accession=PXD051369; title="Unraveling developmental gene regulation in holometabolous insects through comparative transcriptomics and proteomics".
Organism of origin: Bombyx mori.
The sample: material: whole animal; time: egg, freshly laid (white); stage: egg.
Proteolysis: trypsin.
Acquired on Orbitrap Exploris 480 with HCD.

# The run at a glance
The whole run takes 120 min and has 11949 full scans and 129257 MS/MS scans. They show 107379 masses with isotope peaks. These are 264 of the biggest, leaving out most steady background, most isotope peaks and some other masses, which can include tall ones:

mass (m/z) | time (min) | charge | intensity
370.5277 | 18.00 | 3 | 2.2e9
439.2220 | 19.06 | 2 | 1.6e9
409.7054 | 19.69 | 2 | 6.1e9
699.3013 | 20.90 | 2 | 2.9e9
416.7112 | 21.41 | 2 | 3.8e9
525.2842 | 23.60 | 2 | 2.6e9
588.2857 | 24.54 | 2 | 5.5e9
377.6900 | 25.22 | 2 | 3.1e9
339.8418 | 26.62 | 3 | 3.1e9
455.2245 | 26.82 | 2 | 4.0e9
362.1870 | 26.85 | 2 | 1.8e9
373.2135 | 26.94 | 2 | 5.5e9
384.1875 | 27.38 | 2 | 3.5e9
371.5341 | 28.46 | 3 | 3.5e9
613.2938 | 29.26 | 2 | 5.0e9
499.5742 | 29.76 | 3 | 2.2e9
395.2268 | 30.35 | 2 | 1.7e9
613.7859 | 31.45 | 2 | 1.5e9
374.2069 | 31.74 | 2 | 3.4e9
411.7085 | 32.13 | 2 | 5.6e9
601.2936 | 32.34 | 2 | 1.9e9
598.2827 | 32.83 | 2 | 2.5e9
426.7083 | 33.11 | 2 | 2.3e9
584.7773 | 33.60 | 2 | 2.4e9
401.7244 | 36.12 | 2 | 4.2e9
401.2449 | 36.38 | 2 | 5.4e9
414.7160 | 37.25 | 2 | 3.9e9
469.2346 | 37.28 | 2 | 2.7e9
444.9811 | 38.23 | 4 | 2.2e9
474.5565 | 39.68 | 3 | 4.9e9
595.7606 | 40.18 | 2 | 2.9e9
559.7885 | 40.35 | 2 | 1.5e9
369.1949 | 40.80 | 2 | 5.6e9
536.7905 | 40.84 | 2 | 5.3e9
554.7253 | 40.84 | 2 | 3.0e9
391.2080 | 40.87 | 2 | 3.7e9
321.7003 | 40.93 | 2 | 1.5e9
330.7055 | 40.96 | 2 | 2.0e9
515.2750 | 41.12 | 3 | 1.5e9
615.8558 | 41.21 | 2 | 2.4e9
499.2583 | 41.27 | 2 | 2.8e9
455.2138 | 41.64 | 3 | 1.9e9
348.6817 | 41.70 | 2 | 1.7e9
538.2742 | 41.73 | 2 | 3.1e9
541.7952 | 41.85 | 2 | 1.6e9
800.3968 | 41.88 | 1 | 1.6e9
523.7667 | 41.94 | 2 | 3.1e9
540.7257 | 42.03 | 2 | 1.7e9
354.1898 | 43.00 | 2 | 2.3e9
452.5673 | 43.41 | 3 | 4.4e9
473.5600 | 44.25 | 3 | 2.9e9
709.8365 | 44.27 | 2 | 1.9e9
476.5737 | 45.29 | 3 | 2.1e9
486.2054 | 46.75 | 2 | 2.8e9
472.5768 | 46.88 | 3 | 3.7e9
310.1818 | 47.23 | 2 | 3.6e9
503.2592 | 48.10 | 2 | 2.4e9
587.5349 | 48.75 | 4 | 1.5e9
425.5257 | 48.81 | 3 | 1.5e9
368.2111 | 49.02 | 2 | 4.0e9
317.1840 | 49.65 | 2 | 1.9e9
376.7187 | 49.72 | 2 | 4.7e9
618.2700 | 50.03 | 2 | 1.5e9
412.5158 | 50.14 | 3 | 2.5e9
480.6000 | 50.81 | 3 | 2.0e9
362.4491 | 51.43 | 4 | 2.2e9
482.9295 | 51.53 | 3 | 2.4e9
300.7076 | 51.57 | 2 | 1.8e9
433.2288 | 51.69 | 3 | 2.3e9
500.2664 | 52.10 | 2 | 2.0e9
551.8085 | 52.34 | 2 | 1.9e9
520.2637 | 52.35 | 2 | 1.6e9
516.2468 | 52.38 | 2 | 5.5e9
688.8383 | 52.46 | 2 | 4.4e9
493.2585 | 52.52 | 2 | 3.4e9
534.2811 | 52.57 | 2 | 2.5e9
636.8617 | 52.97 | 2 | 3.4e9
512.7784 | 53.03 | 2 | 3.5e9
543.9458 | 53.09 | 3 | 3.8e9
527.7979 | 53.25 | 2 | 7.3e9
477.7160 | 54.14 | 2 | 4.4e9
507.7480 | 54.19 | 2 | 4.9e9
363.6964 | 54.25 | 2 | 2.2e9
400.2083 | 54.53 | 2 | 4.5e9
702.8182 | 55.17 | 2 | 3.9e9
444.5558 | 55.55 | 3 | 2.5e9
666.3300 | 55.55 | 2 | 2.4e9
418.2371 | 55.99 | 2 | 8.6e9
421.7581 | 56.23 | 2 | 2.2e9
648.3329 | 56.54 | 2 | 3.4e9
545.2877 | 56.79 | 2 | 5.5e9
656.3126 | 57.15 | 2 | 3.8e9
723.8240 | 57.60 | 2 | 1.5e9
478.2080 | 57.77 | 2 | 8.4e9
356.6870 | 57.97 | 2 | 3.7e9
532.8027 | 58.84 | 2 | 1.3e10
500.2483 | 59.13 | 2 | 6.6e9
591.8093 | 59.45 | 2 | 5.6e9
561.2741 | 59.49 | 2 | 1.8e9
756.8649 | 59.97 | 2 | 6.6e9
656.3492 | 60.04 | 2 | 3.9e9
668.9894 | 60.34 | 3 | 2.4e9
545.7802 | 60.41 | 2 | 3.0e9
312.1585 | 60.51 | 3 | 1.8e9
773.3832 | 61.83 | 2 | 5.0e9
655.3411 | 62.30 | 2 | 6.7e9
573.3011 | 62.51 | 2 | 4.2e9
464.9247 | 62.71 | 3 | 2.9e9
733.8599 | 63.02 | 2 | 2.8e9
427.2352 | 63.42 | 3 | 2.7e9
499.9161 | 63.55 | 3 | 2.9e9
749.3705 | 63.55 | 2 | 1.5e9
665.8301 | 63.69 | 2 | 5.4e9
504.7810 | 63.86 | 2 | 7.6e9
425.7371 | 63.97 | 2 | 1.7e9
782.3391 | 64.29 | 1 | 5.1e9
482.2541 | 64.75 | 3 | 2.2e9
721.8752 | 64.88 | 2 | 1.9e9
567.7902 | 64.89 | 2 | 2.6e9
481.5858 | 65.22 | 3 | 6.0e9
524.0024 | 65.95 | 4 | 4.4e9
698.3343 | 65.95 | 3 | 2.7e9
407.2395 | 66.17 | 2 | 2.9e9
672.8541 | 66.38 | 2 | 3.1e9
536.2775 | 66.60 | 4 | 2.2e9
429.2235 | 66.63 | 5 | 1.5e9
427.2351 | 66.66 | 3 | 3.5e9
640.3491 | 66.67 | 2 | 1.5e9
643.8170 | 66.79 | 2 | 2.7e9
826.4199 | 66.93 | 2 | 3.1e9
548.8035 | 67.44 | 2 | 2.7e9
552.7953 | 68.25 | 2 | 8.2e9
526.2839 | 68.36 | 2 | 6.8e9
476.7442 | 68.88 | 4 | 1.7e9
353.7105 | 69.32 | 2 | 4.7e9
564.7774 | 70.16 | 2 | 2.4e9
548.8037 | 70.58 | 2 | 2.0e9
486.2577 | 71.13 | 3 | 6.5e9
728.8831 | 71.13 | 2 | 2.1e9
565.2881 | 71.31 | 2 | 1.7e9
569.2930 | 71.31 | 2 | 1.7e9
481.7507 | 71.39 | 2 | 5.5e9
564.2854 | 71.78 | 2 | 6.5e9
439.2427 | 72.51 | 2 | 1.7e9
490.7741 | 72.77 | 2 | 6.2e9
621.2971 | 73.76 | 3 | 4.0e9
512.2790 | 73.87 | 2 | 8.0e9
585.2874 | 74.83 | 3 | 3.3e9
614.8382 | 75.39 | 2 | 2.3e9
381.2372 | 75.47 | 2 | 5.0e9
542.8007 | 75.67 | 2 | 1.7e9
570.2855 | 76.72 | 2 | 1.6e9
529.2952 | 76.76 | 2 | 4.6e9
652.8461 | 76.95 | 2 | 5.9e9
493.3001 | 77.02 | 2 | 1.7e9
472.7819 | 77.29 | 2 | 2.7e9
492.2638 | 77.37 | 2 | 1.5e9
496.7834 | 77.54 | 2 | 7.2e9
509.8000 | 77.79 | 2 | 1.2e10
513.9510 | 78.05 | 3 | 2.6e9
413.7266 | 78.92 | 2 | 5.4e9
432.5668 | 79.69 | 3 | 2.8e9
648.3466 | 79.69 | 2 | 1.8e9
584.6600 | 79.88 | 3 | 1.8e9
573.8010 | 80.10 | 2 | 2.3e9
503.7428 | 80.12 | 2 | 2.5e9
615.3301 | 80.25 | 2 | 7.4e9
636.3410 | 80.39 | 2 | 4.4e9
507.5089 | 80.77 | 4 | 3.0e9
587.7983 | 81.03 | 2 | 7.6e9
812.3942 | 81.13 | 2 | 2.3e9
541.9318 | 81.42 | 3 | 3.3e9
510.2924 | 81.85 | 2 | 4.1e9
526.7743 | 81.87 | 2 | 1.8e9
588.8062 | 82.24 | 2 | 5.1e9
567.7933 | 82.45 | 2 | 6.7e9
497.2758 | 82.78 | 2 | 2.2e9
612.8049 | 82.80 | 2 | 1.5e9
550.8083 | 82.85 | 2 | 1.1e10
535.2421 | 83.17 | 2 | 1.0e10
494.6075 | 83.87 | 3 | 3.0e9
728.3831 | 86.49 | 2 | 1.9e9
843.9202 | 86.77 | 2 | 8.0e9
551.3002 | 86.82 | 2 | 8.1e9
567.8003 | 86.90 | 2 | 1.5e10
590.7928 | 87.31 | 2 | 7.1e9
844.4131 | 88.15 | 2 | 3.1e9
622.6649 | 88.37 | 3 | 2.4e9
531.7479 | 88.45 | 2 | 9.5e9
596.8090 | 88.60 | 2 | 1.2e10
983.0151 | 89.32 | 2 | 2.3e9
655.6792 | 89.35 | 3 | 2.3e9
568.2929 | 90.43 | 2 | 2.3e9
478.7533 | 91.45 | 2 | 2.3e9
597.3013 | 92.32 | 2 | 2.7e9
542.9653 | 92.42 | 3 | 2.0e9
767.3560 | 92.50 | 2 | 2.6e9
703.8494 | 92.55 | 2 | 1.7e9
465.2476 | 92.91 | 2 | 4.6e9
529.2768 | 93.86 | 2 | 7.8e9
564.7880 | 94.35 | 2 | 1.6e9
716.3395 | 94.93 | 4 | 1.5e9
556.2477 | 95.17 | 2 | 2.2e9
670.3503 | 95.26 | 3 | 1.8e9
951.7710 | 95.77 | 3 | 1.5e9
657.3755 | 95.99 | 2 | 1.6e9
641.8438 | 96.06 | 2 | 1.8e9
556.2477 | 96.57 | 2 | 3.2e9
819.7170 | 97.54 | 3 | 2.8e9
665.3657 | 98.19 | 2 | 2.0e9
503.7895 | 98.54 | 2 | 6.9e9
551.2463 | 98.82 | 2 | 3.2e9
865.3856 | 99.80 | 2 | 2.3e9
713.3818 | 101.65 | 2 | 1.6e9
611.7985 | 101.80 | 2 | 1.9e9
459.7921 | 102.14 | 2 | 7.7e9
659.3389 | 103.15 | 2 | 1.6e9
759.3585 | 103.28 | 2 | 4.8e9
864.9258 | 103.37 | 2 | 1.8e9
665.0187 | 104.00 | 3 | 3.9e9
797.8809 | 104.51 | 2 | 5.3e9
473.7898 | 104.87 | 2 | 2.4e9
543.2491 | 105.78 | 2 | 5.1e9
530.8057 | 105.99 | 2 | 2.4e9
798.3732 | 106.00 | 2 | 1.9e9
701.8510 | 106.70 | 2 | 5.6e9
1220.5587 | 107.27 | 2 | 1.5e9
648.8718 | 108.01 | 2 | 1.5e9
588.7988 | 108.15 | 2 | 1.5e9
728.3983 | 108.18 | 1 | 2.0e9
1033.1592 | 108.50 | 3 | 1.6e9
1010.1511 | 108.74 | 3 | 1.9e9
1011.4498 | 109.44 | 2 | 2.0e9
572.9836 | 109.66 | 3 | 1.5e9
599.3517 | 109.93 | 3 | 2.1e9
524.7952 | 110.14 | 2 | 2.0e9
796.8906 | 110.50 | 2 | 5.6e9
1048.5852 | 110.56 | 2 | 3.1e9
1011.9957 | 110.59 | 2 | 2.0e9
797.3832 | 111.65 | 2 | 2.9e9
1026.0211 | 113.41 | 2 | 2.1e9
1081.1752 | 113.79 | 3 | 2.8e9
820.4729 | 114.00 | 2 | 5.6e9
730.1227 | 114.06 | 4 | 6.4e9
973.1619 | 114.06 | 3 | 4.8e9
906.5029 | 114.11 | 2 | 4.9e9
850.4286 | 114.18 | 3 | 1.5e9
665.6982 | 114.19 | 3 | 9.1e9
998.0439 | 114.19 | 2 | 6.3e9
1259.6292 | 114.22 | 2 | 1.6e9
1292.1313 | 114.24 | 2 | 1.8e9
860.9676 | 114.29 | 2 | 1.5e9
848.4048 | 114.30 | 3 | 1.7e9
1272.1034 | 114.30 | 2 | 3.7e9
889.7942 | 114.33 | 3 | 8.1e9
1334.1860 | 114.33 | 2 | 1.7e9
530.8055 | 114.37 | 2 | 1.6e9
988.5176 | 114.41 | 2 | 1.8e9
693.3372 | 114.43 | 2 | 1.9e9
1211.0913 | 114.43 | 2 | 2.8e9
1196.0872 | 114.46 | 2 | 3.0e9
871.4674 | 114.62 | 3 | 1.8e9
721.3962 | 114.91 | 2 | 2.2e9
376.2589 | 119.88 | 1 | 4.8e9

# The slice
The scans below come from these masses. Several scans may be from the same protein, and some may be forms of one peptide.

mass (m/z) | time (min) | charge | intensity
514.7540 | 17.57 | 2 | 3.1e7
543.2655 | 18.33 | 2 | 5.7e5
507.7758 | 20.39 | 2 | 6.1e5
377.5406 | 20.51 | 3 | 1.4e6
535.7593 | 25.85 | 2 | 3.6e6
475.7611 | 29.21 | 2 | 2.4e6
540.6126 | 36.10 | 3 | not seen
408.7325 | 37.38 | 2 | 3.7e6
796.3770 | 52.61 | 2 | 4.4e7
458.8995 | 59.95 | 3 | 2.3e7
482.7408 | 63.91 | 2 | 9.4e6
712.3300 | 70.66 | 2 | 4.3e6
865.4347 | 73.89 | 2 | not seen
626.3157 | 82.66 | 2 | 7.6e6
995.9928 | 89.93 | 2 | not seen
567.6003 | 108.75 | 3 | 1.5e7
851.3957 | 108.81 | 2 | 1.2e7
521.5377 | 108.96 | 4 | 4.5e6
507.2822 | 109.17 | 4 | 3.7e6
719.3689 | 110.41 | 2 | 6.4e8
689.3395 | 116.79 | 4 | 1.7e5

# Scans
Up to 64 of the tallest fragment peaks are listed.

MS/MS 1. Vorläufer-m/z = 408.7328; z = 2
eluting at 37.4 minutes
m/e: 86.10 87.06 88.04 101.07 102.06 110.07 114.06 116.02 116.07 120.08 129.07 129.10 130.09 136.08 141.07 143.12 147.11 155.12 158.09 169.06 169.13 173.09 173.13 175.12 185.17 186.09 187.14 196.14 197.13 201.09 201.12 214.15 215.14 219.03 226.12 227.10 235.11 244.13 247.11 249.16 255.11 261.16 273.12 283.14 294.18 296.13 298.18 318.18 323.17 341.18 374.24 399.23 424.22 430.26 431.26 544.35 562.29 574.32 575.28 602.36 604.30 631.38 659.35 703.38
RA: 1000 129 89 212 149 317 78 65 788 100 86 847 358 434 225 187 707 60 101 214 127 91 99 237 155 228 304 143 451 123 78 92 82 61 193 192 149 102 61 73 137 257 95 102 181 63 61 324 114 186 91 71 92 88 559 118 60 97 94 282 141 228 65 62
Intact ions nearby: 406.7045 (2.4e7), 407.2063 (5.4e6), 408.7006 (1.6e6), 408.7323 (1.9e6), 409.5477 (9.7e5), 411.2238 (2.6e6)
Suggested sequence: ANSILGNK 0.95
Protein: Coiled-coil domain-containing protein 25 (692794, Q2F6C5)
Fragment annotation: Imm-L/I = 86.10 | Imm-N = 87.06 | y1-18 = 129.10 | y1-17 = 130.09 | y1 = 147.11 | a2 = 158.09 | b2-17 = 169.06 | b2 = 186.09 | y2-17 = 244.13 | b3-18 = 255.11 | y2 = 261.16 | b3 = 273.12 | y3 = 318.18 | y4 = 431.26 | y5 = 544.35 | y6 = 631.38

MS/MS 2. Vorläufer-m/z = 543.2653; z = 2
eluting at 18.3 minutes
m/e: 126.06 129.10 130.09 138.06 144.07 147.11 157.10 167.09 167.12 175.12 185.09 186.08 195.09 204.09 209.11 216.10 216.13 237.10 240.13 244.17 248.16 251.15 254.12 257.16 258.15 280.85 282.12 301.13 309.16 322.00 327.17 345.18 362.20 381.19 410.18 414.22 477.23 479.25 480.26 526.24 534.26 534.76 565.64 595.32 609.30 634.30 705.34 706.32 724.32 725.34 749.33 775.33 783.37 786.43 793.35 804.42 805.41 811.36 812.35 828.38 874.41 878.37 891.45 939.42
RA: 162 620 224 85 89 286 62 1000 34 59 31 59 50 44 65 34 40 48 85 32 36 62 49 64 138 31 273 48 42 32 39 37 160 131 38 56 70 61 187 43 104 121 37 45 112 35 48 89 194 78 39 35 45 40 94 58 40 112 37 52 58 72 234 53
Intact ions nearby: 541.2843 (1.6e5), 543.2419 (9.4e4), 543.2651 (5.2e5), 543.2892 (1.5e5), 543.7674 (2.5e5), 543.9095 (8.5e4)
Suggested sequence: H[+57.0215]SVVEDSQK 0.80 or [+57.0215]-HSVVEDSQK 0.05
Positional isomers that this scan does not fully resolve.
Protein: 14-3-3 protein zeta (14-3-3zeta, Q2F637)
Fragment annotation under the best match: y1-18 = 129.10 | y1-17 = 130.09 | y1 = 147.11 | a1 = 167.09 | int. SQ = 216.10 | a2 = 254.12 | y2-18 = 257.16 | y2-17 = 258.15 | b2 = 282.12 | y3-17 = 345.18 | y3 = 362.20 | b3 = 381.19 | y4 = 477.23 | b4 = 480.26 | p-18^2+ = 534.26 | p-17^2+ = 534.76 | b5 = 609.30 | y6 = 705.34 | b6-18 = 706.32 | b6 = 724.32 | b7-18 = 793.35 | y7 = 804.42 | b7 = 811.36 | y8-17 = 874.41 | y8 = 891.45 | b8 = 939.42

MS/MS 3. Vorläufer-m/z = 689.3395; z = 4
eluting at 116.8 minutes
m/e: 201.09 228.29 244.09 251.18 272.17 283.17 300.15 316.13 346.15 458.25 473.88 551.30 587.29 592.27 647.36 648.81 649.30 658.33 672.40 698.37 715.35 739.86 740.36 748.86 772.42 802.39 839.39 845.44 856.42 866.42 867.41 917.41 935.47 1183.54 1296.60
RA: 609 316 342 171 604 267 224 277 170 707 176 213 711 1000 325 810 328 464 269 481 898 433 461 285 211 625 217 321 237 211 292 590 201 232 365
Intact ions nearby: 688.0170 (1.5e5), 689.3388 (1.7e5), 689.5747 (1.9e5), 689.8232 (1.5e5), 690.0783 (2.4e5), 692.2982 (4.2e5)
Suggested sequence: no peptide assigned

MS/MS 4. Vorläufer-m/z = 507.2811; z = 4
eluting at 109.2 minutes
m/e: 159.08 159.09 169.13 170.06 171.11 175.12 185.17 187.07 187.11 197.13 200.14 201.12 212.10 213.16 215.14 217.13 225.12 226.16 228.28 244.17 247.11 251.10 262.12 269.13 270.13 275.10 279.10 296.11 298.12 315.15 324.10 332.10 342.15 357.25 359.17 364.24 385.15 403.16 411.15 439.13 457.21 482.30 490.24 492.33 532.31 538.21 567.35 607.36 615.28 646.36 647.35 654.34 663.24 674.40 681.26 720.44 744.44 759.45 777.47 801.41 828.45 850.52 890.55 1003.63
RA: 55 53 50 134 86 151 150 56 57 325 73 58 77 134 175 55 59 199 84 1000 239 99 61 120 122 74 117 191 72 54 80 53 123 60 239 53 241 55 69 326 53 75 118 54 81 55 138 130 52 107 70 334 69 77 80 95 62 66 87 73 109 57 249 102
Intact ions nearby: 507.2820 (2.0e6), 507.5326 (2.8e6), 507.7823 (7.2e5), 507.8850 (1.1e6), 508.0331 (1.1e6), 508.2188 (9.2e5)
Suggested sequence: EIC[+57.0215]YDVLGLLDKHLIPK 0.90
Protein: 14-3-3 protein zeta (14-3-3zeta, Q2F637)
Fragment annotation: a2 = 215.14 | b2-18 = 225.12 | y2-18 = 226.16 | y2 = 244.17 | y3 = 357.25 | int. HLI = 364.24 | b3-18 = 385.15 | b3 = 403.16 | int. C[+57.0215]YD = 439.13 | y8^2+ = 482.30 | int. KHLI = 492.33 | y10^2+ = 567.35 | b5-18 = 663.24 | b5 = 681.26 | y7 = 850.52

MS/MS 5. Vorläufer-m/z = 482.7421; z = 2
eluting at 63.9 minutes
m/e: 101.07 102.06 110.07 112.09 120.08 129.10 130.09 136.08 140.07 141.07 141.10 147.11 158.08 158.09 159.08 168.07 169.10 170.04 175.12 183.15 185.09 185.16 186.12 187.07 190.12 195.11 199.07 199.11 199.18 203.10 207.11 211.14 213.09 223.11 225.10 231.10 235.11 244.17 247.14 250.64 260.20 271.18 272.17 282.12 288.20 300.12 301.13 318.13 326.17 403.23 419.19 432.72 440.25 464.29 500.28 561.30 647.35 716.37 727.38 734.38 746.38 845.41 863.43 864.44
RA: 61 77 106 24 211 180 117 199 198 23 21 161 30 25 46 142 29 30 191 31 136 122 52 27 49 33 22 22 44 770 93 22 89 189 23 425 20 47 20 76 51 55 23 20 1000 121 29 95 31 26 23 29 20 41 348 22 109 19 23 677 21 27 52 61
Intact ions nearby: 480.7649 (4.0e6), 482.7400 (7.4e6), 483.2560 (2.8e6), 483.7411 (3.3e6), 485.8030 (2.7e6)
Suggested sequence: TESFPDLR 0.99
Protein: Coiled-coil domain-containing protein 25 (692794, Q2F6C5)
Fragment annotation: Imm-E = 102.06 | Imm-R-17 = 112.09 | Imm-F = 120.08 | y1-17 = 158.09 | y1 = 175.12 | a2 = 203.10 | int. SF-28 = 207.11 | b2-18 = 213.09 | b2 = 231.10 | int. SF = 235.11 | y4^2+ = 250.64 | y2-17 = 271.18 | y2 = 288.20 | b3-18 = 300.12 | b3 = 318.13 | int. PDL = 326.17 | y3 = 403.23 | y4 = 500.28 | y5 = 647.35 | y6-18 = 716.37 | y6 = 734.38 | y7-18 = 845.41 | y7 = 863.43

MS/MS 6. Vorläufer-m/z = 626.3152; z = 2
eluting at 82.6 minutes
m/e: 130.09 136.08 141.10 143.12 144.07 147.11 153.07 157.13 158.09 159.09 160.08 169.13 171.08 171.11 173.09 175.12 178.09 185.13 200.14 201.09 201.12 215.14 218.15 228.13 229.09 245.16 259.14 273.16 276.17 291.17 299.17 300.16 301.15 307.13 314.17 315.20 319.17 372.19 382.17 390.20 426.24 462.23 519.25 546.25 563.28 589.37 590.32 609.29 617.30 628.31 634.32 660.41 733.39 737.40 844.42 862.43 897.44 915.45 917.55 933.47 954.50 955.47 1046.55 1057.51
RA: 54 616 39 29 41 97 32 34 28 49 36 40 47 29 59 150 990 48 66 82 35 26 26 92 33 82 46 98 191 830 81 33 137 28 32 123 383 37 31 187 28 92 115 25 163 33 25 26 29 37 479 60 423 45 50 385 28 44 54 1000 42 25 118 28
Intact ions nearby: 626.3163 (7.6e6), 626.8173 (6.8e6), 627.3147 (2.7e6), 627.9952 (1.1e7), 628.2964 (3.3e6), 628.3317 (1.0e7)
Suggested sequence: [+42.0106]-YLAEVATGETR 0.80
Protein: 14-3-3 protein zeta (14-3-3zeta, Q2F637), if the peptide is right
Fragment annotation: Imm-Y = 136.08 | int. VA-28 = 143.12 | int. LA-28 = 157.13 | y1-17 = 158.09 | int. VA = 171.11 | int. AT = 173.09 | y1 = 175.12 | a1 = 178.09 | int. LA = 185.13 | int. AE = 201.09 | y2-17 = 259.14 | y2 = 276.17 | a2 = 291.17 | b2-18 = 301.15 | int. LAE = 314.17 | b2 = 319.17 | b3-18 = 372.19 | b3 = 390.20 | y4 = 462.23 | b4 = 519.25 | y5-17 = 546.25 | y5 = 563.28 | y6-17 = 617.30 | y6 = 634.32 | y7 = 733.39 | y8-18 = 844.42 | y8 = 862.43 | y9-18 = 915.45 | y9 = 933.47 | y10 = 1046.55

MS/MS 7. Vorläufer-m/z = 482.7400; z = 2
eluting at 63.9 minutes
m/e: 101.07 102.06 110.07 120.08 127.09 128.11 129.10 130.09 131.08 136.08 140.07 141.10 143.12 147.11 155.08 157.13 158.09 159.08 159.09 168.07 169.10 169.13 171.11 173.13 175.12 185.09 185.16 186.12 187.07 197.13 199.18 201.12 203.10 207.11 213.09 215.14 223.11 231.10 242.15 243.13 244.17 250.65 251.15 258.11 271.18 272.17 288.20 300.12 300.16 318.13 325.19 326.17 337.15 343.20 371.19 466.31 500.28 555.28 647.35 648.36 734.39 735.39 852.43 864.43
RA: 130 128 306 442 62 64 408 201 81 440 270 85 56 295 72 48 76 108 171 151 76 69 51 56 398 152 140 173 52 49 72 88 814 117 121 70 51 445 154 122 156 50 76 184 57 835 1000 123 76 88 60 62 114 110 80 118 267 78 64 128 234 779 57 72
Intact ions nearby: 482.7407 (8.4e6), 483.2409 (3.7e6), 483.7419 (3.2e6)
Same precursor as scan 5 and at about the same time. Recurring here: scan 5's b2, b3, y1, y2, y4, y4^2+, y5 and y6.
Suggested sequence: TESFPDLR 0.99
Protein: Coiled-coil domain-containing protein 25 (692794, Q2F6C5)
Fragment annotation: Imm-E = 102.06 | Imm-F = 120.08 | y1-17 = 158.09 | y1 = 175.12 | a2 = 203.10 | b2-18 = 213.09 | b2 = 231.10 | y4^2+ = 250.65 | y2-17 = 271.18 | y2 = 288.20 | b3-18 = 300.12 | b3 = 318.13 | int. PDL = 326.17 | y4 = 500.28 | y5 = 647.35 | y6 = 734.39

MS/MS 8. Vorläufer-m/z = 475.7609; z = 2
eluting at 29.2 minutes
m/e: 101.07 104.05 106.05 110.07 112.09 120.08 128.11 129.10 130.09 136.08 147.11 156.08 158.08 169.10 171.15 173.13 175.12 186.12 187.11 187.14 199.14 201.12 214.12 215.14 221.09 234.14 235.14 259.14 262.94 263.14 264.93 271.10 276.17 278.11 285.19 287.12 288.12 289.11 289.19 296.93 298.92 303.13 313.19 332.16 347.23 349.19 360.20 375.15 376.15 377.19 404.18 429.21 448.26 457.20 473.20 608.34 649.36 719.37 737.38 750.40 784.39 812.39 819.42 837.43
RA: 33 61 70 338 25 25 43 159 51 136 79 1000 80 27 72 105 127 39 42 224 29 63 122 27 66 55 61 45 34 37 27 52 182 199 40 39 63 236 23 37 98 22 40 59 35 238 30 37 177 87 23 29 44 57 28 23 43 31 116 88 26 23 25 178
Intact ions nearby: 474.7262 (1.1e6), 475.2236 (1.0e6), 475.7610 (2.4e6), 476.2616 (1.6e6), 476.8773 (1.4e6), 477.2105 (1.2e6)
Suggested sequence: ISTSNTISK 0.90
Protein: dolichyl-diphosphooligosaccharide--protein glycotransferase (A0A8R2G8H7)
Fragment annotation: y1-18 = 129.10 | y1-17 = 130.09 | y1 = 147.11 | a2 = 173.13 | b2 = 201.12 | y2 = 234.14 | y3 = 347.23 | y6 = 649.36 | y7 = 750.40 | y8-18 = 819.42 | y8 = 837.43

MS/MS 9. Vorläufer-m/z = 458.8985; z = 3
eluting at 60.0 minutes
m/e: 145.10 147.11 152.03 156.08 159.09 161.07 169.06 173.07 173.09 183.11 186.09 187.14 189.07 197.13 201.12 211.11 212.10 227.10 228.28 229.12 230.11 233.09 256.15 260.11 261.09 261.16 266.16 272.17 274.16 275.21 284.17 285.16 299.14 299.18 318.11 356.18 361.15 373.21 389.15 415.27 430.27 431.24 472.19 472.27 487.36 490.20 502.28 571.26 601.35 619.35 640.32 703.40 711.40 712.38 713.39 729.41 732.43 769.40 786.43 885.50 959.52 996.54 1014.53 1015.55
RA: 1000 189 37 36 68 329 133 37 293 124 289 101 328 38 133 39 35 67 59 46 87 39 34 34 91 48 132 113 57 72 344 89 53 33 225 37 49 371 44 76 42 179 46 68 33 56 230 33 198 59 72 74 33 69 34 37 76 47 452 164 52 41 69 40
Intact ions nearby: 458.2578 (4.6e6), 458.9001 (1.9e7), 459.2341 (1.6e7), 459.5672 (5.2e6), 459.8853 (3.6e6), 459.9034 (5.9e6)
Suggested sequence: TAGMEVGQVAFHK 0.99
Protein: Coiled-coil domain-containing protein 25 (692794, Q2F6C5)
Fragment annotation: a2 = 145.10 | y1 = 147.11 | int. GM-28 = 161.07 | b2 = 173.09 | int. GQ = 186.09 | int. GM = 189.07 | int. EV-28 = 201.12 | int. EV-18 = 211.11 | b3-18 = 212.10 | int. EV = 229.12 | b3 = 230.11 | int. ME-28 = 233.09 | int. AGM = 260.11 | int. ME = 261.09 | y2-18 = 266.16 | y2 = 284.17 | int. VGQ = 285.16 | int. GME = 318.11 | b4 = 361.15 | int. AGME = 389.15 | y3 = 431.24 | b5-18 = 472.19 | b5 = 490.20 | y4 = 502.28 | b6-18 = 571.26 | y5 = 601.35 | y6-17 = 712.38 | y6 = 729.41 | y7-17 = 769.40 | y7 = 786.43 | y8 = 885.50 | y9 = 1014.53

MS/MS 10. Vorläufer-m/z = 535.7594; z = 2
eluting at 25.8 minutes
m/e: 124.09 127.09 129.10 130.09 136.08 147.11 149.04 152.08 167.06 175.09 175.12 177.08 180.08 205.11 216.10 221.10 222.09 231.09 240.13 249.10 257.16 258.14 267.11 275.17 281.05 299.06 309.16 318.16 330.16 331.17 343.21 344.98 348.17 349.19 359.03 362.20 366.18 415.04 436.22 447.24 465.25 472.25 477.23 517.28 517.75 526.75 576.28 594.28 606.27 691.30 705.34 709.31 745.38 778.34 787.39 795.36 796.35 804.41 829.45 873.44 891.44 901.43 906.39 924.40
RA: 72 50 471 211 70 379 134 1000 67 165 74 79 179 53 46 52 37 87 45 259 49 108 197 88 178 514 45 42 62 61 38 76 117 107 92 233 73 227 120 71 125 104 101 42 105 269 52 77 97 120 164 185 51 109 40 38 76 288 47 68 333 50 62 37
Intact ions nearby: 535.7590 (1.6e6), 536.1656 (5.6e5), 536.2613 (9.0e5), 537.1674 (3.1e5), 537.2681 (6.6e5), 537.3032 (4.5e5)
Suggested sequence: [+42.0106]-HSVVEDSQK 0.85
Protein: 14-3-3 protein zeta (14-3-3zeta, Q2F637)
Fragment annotation: y1-18 = 129.10 | y1-17 = 130.09 | y1 = 147.11 | a1 = 152.08 | b1 = 180.08 | int. SQ = 216.10 | b2-18 = 249.10 | y2-18 = 257.16 | y2-17 = 258.14 | b2 = 267.11 | y2 = 275.17 | b3-18 = 348.17 | y3 = 362.20 | b3 = 366.18 | b4-18 = 447.24 | b4 = 465.25 | y4 = 477.23 | p-18^2+ = 526.75 | b5-18 = 576.28 | b5 = 594.28 | y5 = 606.27 | b6-18 = 691.30 | y6 = 705.34 | b6 = 709.31 | b7-18 = 778.34 | y7-17 = 787.39 | b7 = 796.35 | y7 = 804.41 | y8-18 = 873.44 | y8 = 891.44 | b8-18 = 906.39 | b8 = 924.40

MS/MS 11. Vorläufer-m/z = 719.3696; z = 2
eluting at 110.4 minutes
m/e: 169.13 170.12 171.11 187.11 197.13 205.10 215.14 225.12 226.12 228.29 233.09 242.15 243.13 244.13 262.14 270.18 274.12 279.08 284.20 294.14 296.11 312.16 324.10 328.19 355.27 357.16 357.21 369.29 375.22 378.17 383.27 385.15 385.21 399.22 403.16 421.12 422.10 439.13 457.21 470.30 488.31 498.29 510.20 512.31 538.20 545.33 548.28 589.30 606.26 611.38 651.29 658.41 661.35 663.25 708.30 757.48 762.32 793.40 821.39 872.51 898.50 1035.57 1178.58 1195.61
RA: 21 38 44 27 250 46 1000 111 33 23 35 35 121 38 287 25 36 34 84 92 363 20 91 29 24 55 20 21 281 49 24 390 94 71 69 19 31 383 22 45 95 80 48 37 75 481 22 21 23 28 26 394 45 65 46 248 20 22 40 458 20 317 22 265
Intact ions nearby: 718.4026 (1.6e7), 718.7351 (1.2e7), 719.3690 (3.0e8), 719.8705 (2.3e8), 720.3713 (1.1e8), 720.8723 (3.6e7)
Suggested sequence: EIC[+57.0215]YDVLGLLDK 0.99
Protein: 14-3-3 protein zeta (14-3-3zeta, Q2F637)
Fragment annotation: int. LG = 171.11 | a2 = 215.14 | b2-18 = 225.12 | b2 = 243.13 | y2-18 = 244.13 | y2 = 262.14 | int. VLG = 270.18 | int. IC[+57.0215] = 274.12 | int. LGL = 284.20 | int. C[+57.0215]Y-28 = 296.11 | int. C[+57.0215]Y = 324.10 | int. DVL = 328.19 | y3-18 = 357.21 | y3 = 375.22 | int. YDV = 378.17 | int. VLGL = 383.27 | b3-18 = 385.15 | int. DVLG = 385.21 | int. GLLD = 399.22 | b3 = 403.16 | int. C[+57.0215]YD = 439.13 | y4-18 = 470.30 | y4 = 488.31 | int. C[+57.0215]YDV = 538.20 | y5 = 545.33 | y10-18^2+ = 589.30 | y6 = 658.41 | b5-18 = 663.25 | y7 = 757.48 | b6-18 = 762.32 | y8 = 872.51 | y9 = 1035.57 | y10-17 = 1178.58 | y10 = 1195.61

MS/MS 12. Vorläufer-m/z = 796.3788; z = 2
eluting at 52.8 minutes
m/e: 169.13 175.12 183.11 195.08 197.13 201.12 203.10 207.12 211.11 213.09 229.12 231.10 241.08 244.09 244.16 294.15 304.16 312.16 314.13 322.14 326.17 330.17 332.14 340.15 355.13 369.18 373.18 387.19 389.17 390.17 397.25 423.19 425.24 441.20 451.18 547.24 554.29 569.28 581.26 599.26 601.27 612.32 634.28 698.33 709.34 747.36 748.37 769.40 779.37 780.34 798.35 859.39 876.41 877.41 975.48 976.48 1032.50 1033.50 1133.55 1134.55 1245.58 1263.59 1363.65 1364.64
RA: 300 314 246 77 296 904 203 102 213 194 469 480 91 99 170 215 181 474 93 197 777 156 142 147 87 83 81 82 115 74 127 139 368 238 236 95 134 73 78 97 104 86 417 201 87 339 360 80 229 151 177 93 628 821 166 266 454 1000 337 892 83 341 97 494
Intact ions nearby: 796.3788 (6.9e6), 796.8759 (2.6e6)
Suggested sequence: EVTETGVELSNEER 0.99
Protein: 14-3-3 protein zeta (14-3-3zeta, Q2F637)
Fragment annotation: y1 = 175.12 | a2 = 201.12 | b2-18 = 211.11 | b2 = 229.12 | y2 = 304.16 | b3-18 = 312.16 | b3 = 330.17 | int. TET = 332.14 | int. ETGV = 387.19 | b4-18 = 441.20 | y4 = 547.24 | b6-18 = 599.26 | y5 = 634.28 | b7-18 = 698.33 | y6 = 747.36 | y7-17 = 859.39 | y7 = 876.41 | y8 = 975.48 | y9 = 1032.50 | y10 = 1133.55

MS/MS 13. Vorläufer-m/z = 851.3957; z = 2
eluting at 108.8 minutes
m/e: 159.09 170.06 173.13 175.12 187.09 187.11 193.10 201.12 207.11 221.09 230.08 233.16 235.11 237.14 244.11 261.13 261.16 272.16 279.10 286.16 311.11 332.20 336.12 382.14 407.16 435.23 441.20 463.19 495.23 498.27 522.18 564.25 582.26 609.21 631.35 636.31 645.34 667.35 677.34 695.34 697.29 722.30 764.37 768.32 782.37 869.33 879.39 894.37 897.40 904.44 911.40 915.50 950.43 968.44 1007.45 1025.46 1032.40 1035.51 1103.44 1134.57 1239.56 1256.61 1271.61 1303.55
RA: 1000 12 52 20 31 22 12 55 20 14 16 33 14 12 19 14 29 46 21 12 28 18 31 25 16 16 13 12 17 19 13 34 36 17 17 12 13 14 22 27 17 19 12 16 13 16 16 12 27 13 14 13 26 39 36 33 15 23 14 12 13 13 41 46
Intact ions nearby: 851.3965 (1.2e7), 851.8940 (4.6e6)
Suggested sequence: WGWPEDVWFHVDK selected as M+1 0.30
Protein: Coiled-coil domain-containing protein 25 (692794, Q2F6C5), if the peptide is right
Fragment annotation: Imm-W = 159.09 | int. HV = 237.14 | b2 = 244.11 | int. VW = 286.16 | int. PEDV = 441.20 | y4 = 498.27 | y10^2+ = 636.31 | y5 = 645.34 | y10 = 1271.61

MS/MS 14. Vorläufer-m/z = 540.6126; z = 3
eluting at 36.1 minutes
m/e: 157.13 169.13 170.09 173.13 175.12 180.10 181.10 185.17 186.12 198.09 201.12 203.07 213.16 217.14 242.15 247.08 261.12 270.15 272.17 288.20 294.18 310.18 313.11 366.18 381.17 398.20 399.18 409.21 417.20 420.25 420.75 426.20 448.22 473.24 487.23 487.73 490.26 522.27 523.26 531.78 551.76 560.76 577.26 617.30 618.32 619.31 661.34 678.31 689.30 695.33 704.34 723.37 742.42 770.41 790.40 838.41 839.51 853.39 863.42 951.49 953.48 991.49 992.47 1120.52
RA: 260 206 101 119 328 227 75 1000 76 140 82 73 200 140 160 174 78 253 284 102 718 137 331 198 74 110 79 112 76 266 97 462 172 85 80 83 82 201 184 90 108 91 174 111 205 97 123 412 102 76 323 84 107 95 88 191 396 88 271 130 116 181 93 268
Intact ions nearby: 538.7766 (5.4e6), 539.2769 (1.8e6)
Suggested sequence: VISSIEQK[+57.0215]TEGSER 0.90
Protein: 14-3-3 protein zeta (14-3-3zeta, Q2F637)
Fragment annotation: y1 = 175.12 | a2 = 185.17 | b2 = 213.16 | int. SSIE = 417.20 | y4 = 448.22 | int. K[+57.0215]TEG = 473.24 | y8-18^2+ = 487.23 | y8-17^2+ = 487.73 | y9-18^2+ = 551.76 | y5 = 577.26 | y10^2+ = 617.30 | y6 = 678.31 | y12-18^2+ = 695.33 | y12^2+ = 704.34 | y7 = 863.42 | y8 = 991.49 | y9 = 1120.52

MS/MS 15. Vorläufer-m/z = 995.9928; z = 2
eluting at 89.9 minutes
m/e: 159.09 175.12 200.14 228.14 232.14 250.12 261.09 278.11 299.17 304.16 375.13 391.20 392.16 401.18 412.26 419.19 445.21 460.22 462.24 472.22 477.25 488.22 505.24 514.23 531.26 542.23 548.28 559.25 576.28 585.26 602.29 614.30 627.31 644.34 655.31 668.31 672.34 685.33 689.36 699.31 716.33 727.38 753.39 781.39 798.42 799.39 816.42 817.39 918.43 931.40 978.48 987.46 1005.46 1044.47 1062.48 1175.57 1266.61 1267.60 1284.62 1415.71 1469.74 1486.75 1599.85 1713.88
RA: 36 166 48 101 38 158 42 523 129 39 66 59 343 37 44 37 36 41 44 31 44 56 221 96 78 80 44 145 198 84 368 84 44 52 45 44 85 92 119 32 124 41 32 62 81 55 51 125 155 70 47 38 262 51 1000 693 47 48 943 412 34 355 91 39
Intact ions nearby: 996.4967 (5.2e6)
Suggested sequence: unidentified

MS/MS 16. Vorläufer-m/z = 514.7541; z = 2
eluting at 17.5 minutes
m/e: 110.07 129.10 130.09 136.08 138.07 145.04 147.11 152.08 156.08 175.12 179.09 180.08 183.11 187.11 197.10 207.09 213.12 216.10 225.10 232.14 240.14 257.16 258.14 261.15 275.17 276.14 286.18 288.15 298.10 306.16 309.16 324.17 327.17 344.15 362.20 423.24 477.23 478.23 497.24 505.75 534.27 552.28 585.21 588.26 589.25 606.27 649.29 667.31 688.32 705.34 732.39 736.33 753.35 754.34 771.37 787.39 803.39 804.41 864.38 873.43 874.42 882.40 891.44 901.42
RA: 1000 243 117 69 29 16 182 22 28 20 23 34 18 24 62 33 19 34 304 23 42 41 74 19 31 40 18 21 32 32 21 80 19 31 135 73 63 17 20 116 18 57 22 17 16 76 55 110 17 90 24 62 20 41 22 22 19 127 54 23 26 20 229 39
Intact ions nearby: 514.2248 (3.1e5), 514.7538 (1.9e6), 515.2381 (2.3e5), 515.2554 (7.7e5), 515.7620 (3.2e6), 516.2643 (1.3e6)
Relative to scan 10, this peptide measures about 42.01 Da lighter. Shared peaks include scan 10's y1, y2, y3, y4, y5, y6, y7 and y8. Moved by the same mass: that scan's b2 to 225.10, b3 to 324.17, b4 to 423.24, b5 to 552.28, b6 to 667.31.
Suggested sequence: HSVVEDSQK 0.99
Protein: 14-3-3 protein zeta (14-3-3zeta, Q2F637)
Fragment annotation: Imm-H = 110.07 | y1-18 = 129.10 | y1-17 = 130.09 | y1 = 147.11 | int. SV = 187.11 | a2 = 197.10 | b2-18 = 207.09 | int. SQ = 216.10 | b2 = 225.10 | y2-18 = 257.16 | y2-17 = 258.14 | y2 = 275.17 | int. SVV = 286.18 | b3-18 = 306.16 | b3 = 324.17 | int. VED = 344.15 | y3 = 362.20 | b4 = 423.24 | y4 = 477.23 | p-18^2+ = 505.75 | b5-18 = 534.27 | b5 = 552.28 | y5-18 = 588.26 | y5-17 = 589.25 | y5 = 606.27 | b6-18 = 649.29 | b6 = 667.31 | y6-17 = 688.32 | y6 = 705.34 | b7-18 = 736.33 | b7 = 754.34 | y7-17 = 787.39 | y7 = 804.41 | b8-18 = 864.38 | y8-18 = 873.43 | y8-17 = 874.42 | b8 = 882.40 | y8 = 891.44

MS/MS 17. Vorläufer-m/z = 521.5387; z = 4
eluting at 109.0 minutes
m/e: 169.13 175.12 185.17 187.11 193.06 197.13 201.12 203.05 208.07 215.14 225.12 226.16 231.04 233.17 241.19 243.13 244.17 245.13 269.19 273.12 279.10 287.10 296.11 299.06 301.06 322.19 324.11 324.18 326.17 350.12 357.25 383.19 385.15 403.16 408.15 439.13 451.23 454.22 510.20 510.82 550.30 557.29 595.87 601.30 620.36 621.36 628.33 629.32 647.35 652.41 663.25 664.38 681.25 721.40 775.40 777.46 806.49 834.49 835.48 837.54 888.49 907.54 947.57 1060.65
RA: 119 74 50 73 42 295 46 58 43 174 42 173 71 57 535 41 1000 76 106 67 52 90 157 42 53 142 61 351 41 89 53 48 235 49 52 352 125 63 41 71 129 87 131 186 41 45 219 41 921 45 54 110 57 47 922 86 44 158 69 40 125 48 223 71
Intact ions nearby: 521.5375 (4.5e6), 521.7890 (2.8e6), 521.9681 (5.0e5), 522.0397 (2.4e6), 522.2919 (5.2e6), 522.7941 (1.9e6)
Suggested sequence: EIC[+57.0215]YDVLGLLDK[+57.0215]HLIPK 0.40 or EIC[+57.0215]YDVLGLLDKH[+57.0215]LIPK 0.30
Positional isomers that this scan does not fully resolve.
Protein: 14-3-3 protein zeta (14-3-3zeta, Q2F637), if the peptide is right
Fragment annotation under the best match: a2 = 215.14 | b2-18 = 225.12 | y2-18 = 226.16 | b2 = 243.13 | y2 = 244.17 | y3 = 357.25 | b3-18 = 385.15 | b3 = 403.16 | int. C[+57.0215]YD = 439.13 | y8^2+ = 510.82 | y10^2+ = 595.87 | y11^2+ = 652.41 | b5-18 = 663.25 | b5 = 681.25 | y7 = 907.54

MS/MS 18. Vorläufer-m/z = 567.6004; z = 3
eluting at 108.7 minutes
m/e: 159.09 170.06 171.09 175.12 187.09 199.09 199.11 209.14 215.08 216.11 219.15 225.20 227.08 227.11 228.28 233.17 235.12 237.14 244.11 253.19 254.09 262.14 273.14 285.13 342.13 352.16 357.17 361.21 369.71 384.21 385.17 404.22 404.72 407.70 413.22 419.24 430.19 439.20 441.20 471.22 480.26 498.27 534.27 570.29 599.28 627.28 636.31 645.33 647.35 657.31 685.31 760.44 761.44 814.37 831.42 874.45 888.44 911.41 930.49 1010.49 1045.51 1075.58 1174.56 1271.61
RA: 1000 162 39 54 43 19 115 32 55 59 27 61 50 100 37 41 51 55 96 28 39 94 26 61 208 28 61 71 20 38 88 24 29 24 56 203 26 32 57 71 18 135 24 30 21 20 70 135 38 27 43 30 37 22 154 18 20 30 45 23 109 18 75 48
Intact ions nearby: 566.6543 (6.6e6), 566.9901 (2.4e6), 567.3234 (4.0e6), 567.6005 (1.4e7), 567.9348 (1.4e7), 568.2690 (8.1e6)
Suggested sequence: WGWPEDVWFHVDK 0.99
Protein: Coiled-coil domain-containing protein 25 (692794, Q2F6C5)
Fragment annotation: Imm-W = 159.09 | int. PE-28 = 199.11 | int. HV-28 = 209.14 | a2 = 216.11 | int. PE = 227.11 | int. HV = 237.14 | b2 = 244.11 | y2 = 262.14 | int. FH = 285.13 | int. PED = 342.13 | int. HVD = 352.16 | y3 = 361.21 | int. FHV = 384.21 | y6-17^2+ = 407.70 | b3 = 430.19 | int. PEDV = 441.20 | int. WFH = 471.22 | y4-18 = 480.26 | y4 = 498.27 | int. VWFH = 570.29 | y10^2+ = 636.31 | y5 = 645.33 | y6 = 831.42 | y7 = 930.49 | y8 = 1045.51 | y9 = 1174.56 | y10 = 1271.61

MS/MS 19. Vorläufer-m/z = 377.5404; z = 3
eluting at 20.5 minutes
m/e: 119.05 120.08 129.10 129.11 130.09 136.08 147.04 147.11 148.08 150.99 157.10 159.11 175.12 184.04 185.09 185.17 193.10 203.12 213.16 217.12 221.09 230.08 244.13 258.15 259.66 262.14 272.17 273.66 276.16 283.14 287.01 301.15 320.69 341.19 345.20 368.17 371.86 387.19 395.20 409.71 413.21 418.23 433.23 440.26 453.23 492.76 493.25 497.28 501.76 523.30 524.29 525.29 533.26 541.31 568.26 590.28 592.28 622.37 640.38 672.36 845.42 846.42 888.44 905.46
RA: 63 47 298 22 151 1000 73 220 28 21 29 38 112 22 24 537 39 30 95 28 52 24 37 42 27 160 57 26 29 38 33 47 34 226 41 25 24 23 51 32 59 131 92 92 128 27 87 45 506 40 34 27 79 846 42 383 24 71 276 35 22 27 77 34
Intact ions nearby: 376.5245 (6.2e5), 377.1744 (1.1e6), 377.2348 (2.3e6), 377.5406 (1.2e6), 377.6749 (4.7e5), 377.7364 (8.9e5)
Suggested sequence: KPSEFNRPR 0.99
Protein: dolichyl-diphosphooligosaccharide--protein glycotransferase (A0A8R2G8H7)
Fragment annotation: Imm-F = 120.08 | Imm-R = 129.11 | b3^2+ = 157.10 | y1 = 175.12 | y2 = 272.17 | y5^2+ = 345.20 | p-17^3+ = 371.86 | y6^2+ = 409.71 | y7^2+ = 453.23 | y8-18^2+ = 492.76 | y8-17^2+ = 493.25 | y8^2+ = 501.76 | y4-17 = 525.29 | y5-17 = 672.36 | y7-17 = 888.44 | y7 = 905.46

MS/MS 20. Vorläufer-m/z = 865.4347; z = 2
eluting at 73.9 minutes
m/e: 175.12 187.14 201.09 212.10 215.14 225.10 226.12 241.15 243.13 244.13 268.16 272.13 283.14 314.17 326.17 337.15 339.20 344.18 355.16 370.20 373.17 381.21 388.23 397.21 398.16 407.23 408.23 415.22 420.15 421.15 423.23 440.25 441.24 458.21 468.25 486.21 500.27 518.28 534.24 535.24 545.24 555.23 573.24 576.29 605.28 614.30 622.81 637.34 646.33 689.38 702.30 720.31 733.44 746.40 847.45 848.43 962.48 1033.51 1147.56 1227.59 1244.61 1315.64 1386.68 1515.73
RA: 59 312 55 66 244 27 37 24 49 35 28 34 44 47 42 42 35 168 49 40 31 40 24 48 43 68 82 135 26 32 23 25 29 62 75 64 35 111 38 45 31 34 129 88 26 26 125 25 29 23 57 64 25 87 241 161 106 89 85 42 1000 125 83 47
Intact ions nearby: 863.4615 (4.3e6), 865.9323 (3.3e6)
Suggested sequence: TLEAAPNADTGLGMNVR 0.99
Protein: dolichyl-diphosphooligosaccharide--protein glycotransferase (A0A8R2G8H7)
Fragment annotation: y1 = 175.12 | a2 = 187.14 | int. EA = 201.09 | int. PN = 212.10 | b2 = 215.14 | int. LE = 243.13 | int. EAA = 272.13 | int. APN = 283.14 | int. LEA = 314.17 | b3-18 = 326.17 | b3 = 344.18 | y3 = 388.23 | b4-18 = 397.21 | b4 = 415.22 | b5-18 = 468.25 | y5 = 576.29 | y12^2+ = 622.81 | y6 = 689.38 | y7 = 746.40 | y8 = 847.45 | y9 = 962.48 | y10 = 1033.51 | y11 = 1147.56 | y12-17 = 1227.59 | y12 = 1244.61 | y13 = 1315.64 | y14 = 1386.68 | y15 = 1515.73

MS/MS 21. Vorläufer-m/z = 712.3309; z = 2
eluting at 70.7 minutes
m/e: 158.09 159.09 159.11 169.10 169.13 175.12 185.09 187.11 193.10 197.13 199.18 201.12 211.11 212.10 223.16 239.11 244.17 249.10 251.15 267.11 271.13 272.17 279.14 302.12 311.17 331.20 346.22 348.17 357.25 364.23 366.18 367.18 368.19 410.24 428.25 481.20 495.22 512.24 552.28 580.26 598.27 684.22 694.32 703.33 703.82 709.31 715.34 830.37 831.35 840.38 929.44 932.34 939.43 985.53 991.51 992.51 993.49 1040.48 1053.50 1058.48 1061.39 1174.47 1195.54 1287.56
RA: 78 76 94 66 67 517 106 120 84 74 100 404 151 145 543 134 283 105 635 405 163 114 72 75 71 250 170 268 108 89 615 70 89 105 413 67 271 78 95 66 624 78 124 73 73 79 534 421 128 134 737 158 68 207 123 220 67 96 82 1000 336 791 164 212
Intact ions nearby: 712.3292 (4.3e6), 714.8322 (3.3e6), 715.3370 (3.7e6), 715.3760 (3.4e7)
Suggested sequence: DIHEVDYFTER 0.99
Protein: dolichyl-diphosphooligosaccharide--protein glycotransferase (A0A8R2G8H7)
Fragment annotation: y1-17 = 158.09 | y1 = 175.12 | a2 = 201.12 | b2-18 = 211.11 | int. IH-28 = 223.16 | int. HE-28 = 239.11 | int. HE-18 = 249.10 | int. IH = 251.15 | int. HE = 267.11 | b3-18 = 348.17 | b3 = 366.18 | b4 = 495.22 | y4 = 552.28 | y9^2+ = 598.27 | p-18^2+ = 703.33 | p-17^2+ = 703.82 | b6 = 709.31 | y5 = 715.34 | y6 = 830.37 | y7 = 929.44 | y8-18 = 1040.48 | y8 = 1058.48 | y9 = 1195.54

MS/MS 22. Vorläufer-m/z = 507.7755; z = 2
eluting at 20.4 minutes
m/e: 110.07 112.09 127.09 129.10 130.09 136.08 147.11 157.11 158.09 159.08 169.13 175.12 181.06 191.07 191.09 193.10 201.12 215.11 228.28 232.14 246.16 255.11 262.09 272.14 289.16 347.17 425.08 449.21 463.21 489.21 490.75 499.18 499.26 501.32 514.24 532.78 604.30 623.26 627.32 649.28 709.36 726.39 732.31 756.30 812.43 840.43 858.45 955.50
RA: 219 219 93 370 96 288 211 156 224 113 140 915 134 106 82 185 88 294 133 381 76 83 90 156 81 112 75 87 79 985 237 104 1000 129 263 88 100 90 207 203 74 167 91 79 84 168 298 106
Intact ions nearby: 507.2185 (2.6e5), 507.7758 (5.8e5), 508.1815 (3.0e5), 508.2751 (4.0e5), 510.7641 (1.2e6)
Suggested sequence: RNNEIVNR 0.99
Protein: Coiled-coil domain-containing protein 25 (692794, Q2F6C5)
Fragment annotation: Imm-R-17 = 112.09 | y1-18 = 157.11 | y1-17 = 158.09 | y1 = 175.12 | y2-17 = 272.14 | y2 = 289.16 | p-17^2+ = 499.26 | y4 = 501.32 | b4 = 514.24 | b5 = 627.32 | b6-17 = 709.36 | b6 = 726.39 | b7 = 840.43 | y7 = 858.45

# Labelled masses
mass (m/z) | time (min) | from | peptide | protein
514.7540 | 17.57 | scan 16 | HSVVEDSQK | 14-3-3zeta
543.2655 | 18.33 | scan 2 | H[+57.0215]SVVEDSQK (site uncertain) | 14-3-3zeta
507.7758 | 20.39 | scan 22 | RNNEIVNR | Coiled-coil domain-containing protein 25 (Q2F6C5)
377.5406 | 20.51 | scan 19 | KPSEFNRPR | dolichyl-diphosphooligosaccharide--protein glycotransferase (A0A8R2G8H7)
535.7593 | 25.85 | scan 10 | [+42.0106]-HSVVEDSQK | 14-3-3zeta
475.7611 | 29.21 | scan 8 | ISTSNTISK | dolichyl-diphosphooligosaccharide--protein glycotransferase (A0A8R2G8H7)
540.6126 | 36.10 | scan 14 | VISSIEQK[+57.0215]TEGSER | 14-3-3zeta
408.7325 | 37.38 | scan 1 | ANSILGNK | Coiled-coil domain-containing protein 25 (Q2F6C5)
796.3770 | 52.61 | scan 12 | EVTETGVELSNEER | 14-3-3zeta
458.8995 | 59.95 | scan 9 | TAGMEVGQVAFHK | Coiled-coil domain-containing protein 25 (Q2F6C5)
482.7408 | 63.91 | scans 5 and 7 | TESFPDLR | Coiled-coil domain-containing protein 25 (Q2F6C5)
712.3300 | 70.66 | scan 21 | DIHEVDYFTER | dolichyl-diphosphooligosaccharide--protein glycotransferase (A0A8R2G8H7)
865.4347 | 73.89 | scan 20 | TLEAAPNADTGLGMNVR | dolichyl-diphosphooligosaccharide--protein glycotransferase (A0A8R2G8H7)
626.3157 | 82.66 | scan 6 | [+42.0106]-YLAEVATGETR (uncertain) | 14-3-3zeta, if the peptide is right
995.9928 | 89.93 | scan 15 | unknown | -
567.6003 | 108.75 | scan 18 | WGWPEDVWFHVDK | Coiled-coil domain-containing protein 25 (Q2F6C5)
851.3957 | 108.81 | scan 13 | WGWPEDVWFHVDK selected as M+1 (only a guess) | Coiled-coil domain-containing protein 25 (Q2F6C5), if the peptide is right
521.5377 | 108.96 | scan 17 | EIC[+57.0215]YDVLGLLDK[+57.0215]HLIPK (only a guess) | 14-3-3zeta, if the peptide is right
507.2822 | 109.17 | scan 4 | EIC[+57.0215]YDVLGLLDKHLIPK | 14-3-3zeta
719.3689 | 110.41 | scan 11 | EIC[+57.0215]YDVLGLLDK | 14-3-3zeta
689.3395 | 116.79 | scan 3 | unknown | -

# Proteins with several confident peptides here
- Scans 1, 5, 7, 9, 18 and 22: 5 peptides of Coiled-coil domain-containing protein 25 (692794, Q2F6C5). These scans cover residues 31-43, 76-83, 100-112, 124-131 and 137-144 of its 207 residues. Scan 13 may belong here too.
- Scans 2, 4, 10, 11, 12, 14 and 16: 5 peptides of 14-3-3 protein zeta (14-3-3zeta, Q2F637). These scans cover residues 30-43, 63-76, 94-110 and 141-149 of its 247 residues. Scans 6 and 17 may belong here too.
- Scans 8, 19, 20 and 21: 4 peptides of dolichyl-diphosphooligosaccharide--protein glycotransferase (A0A8R2G8H7). These scans cover residues 469-485, 638-648, 719-727 and 735-743 of its 777 residues.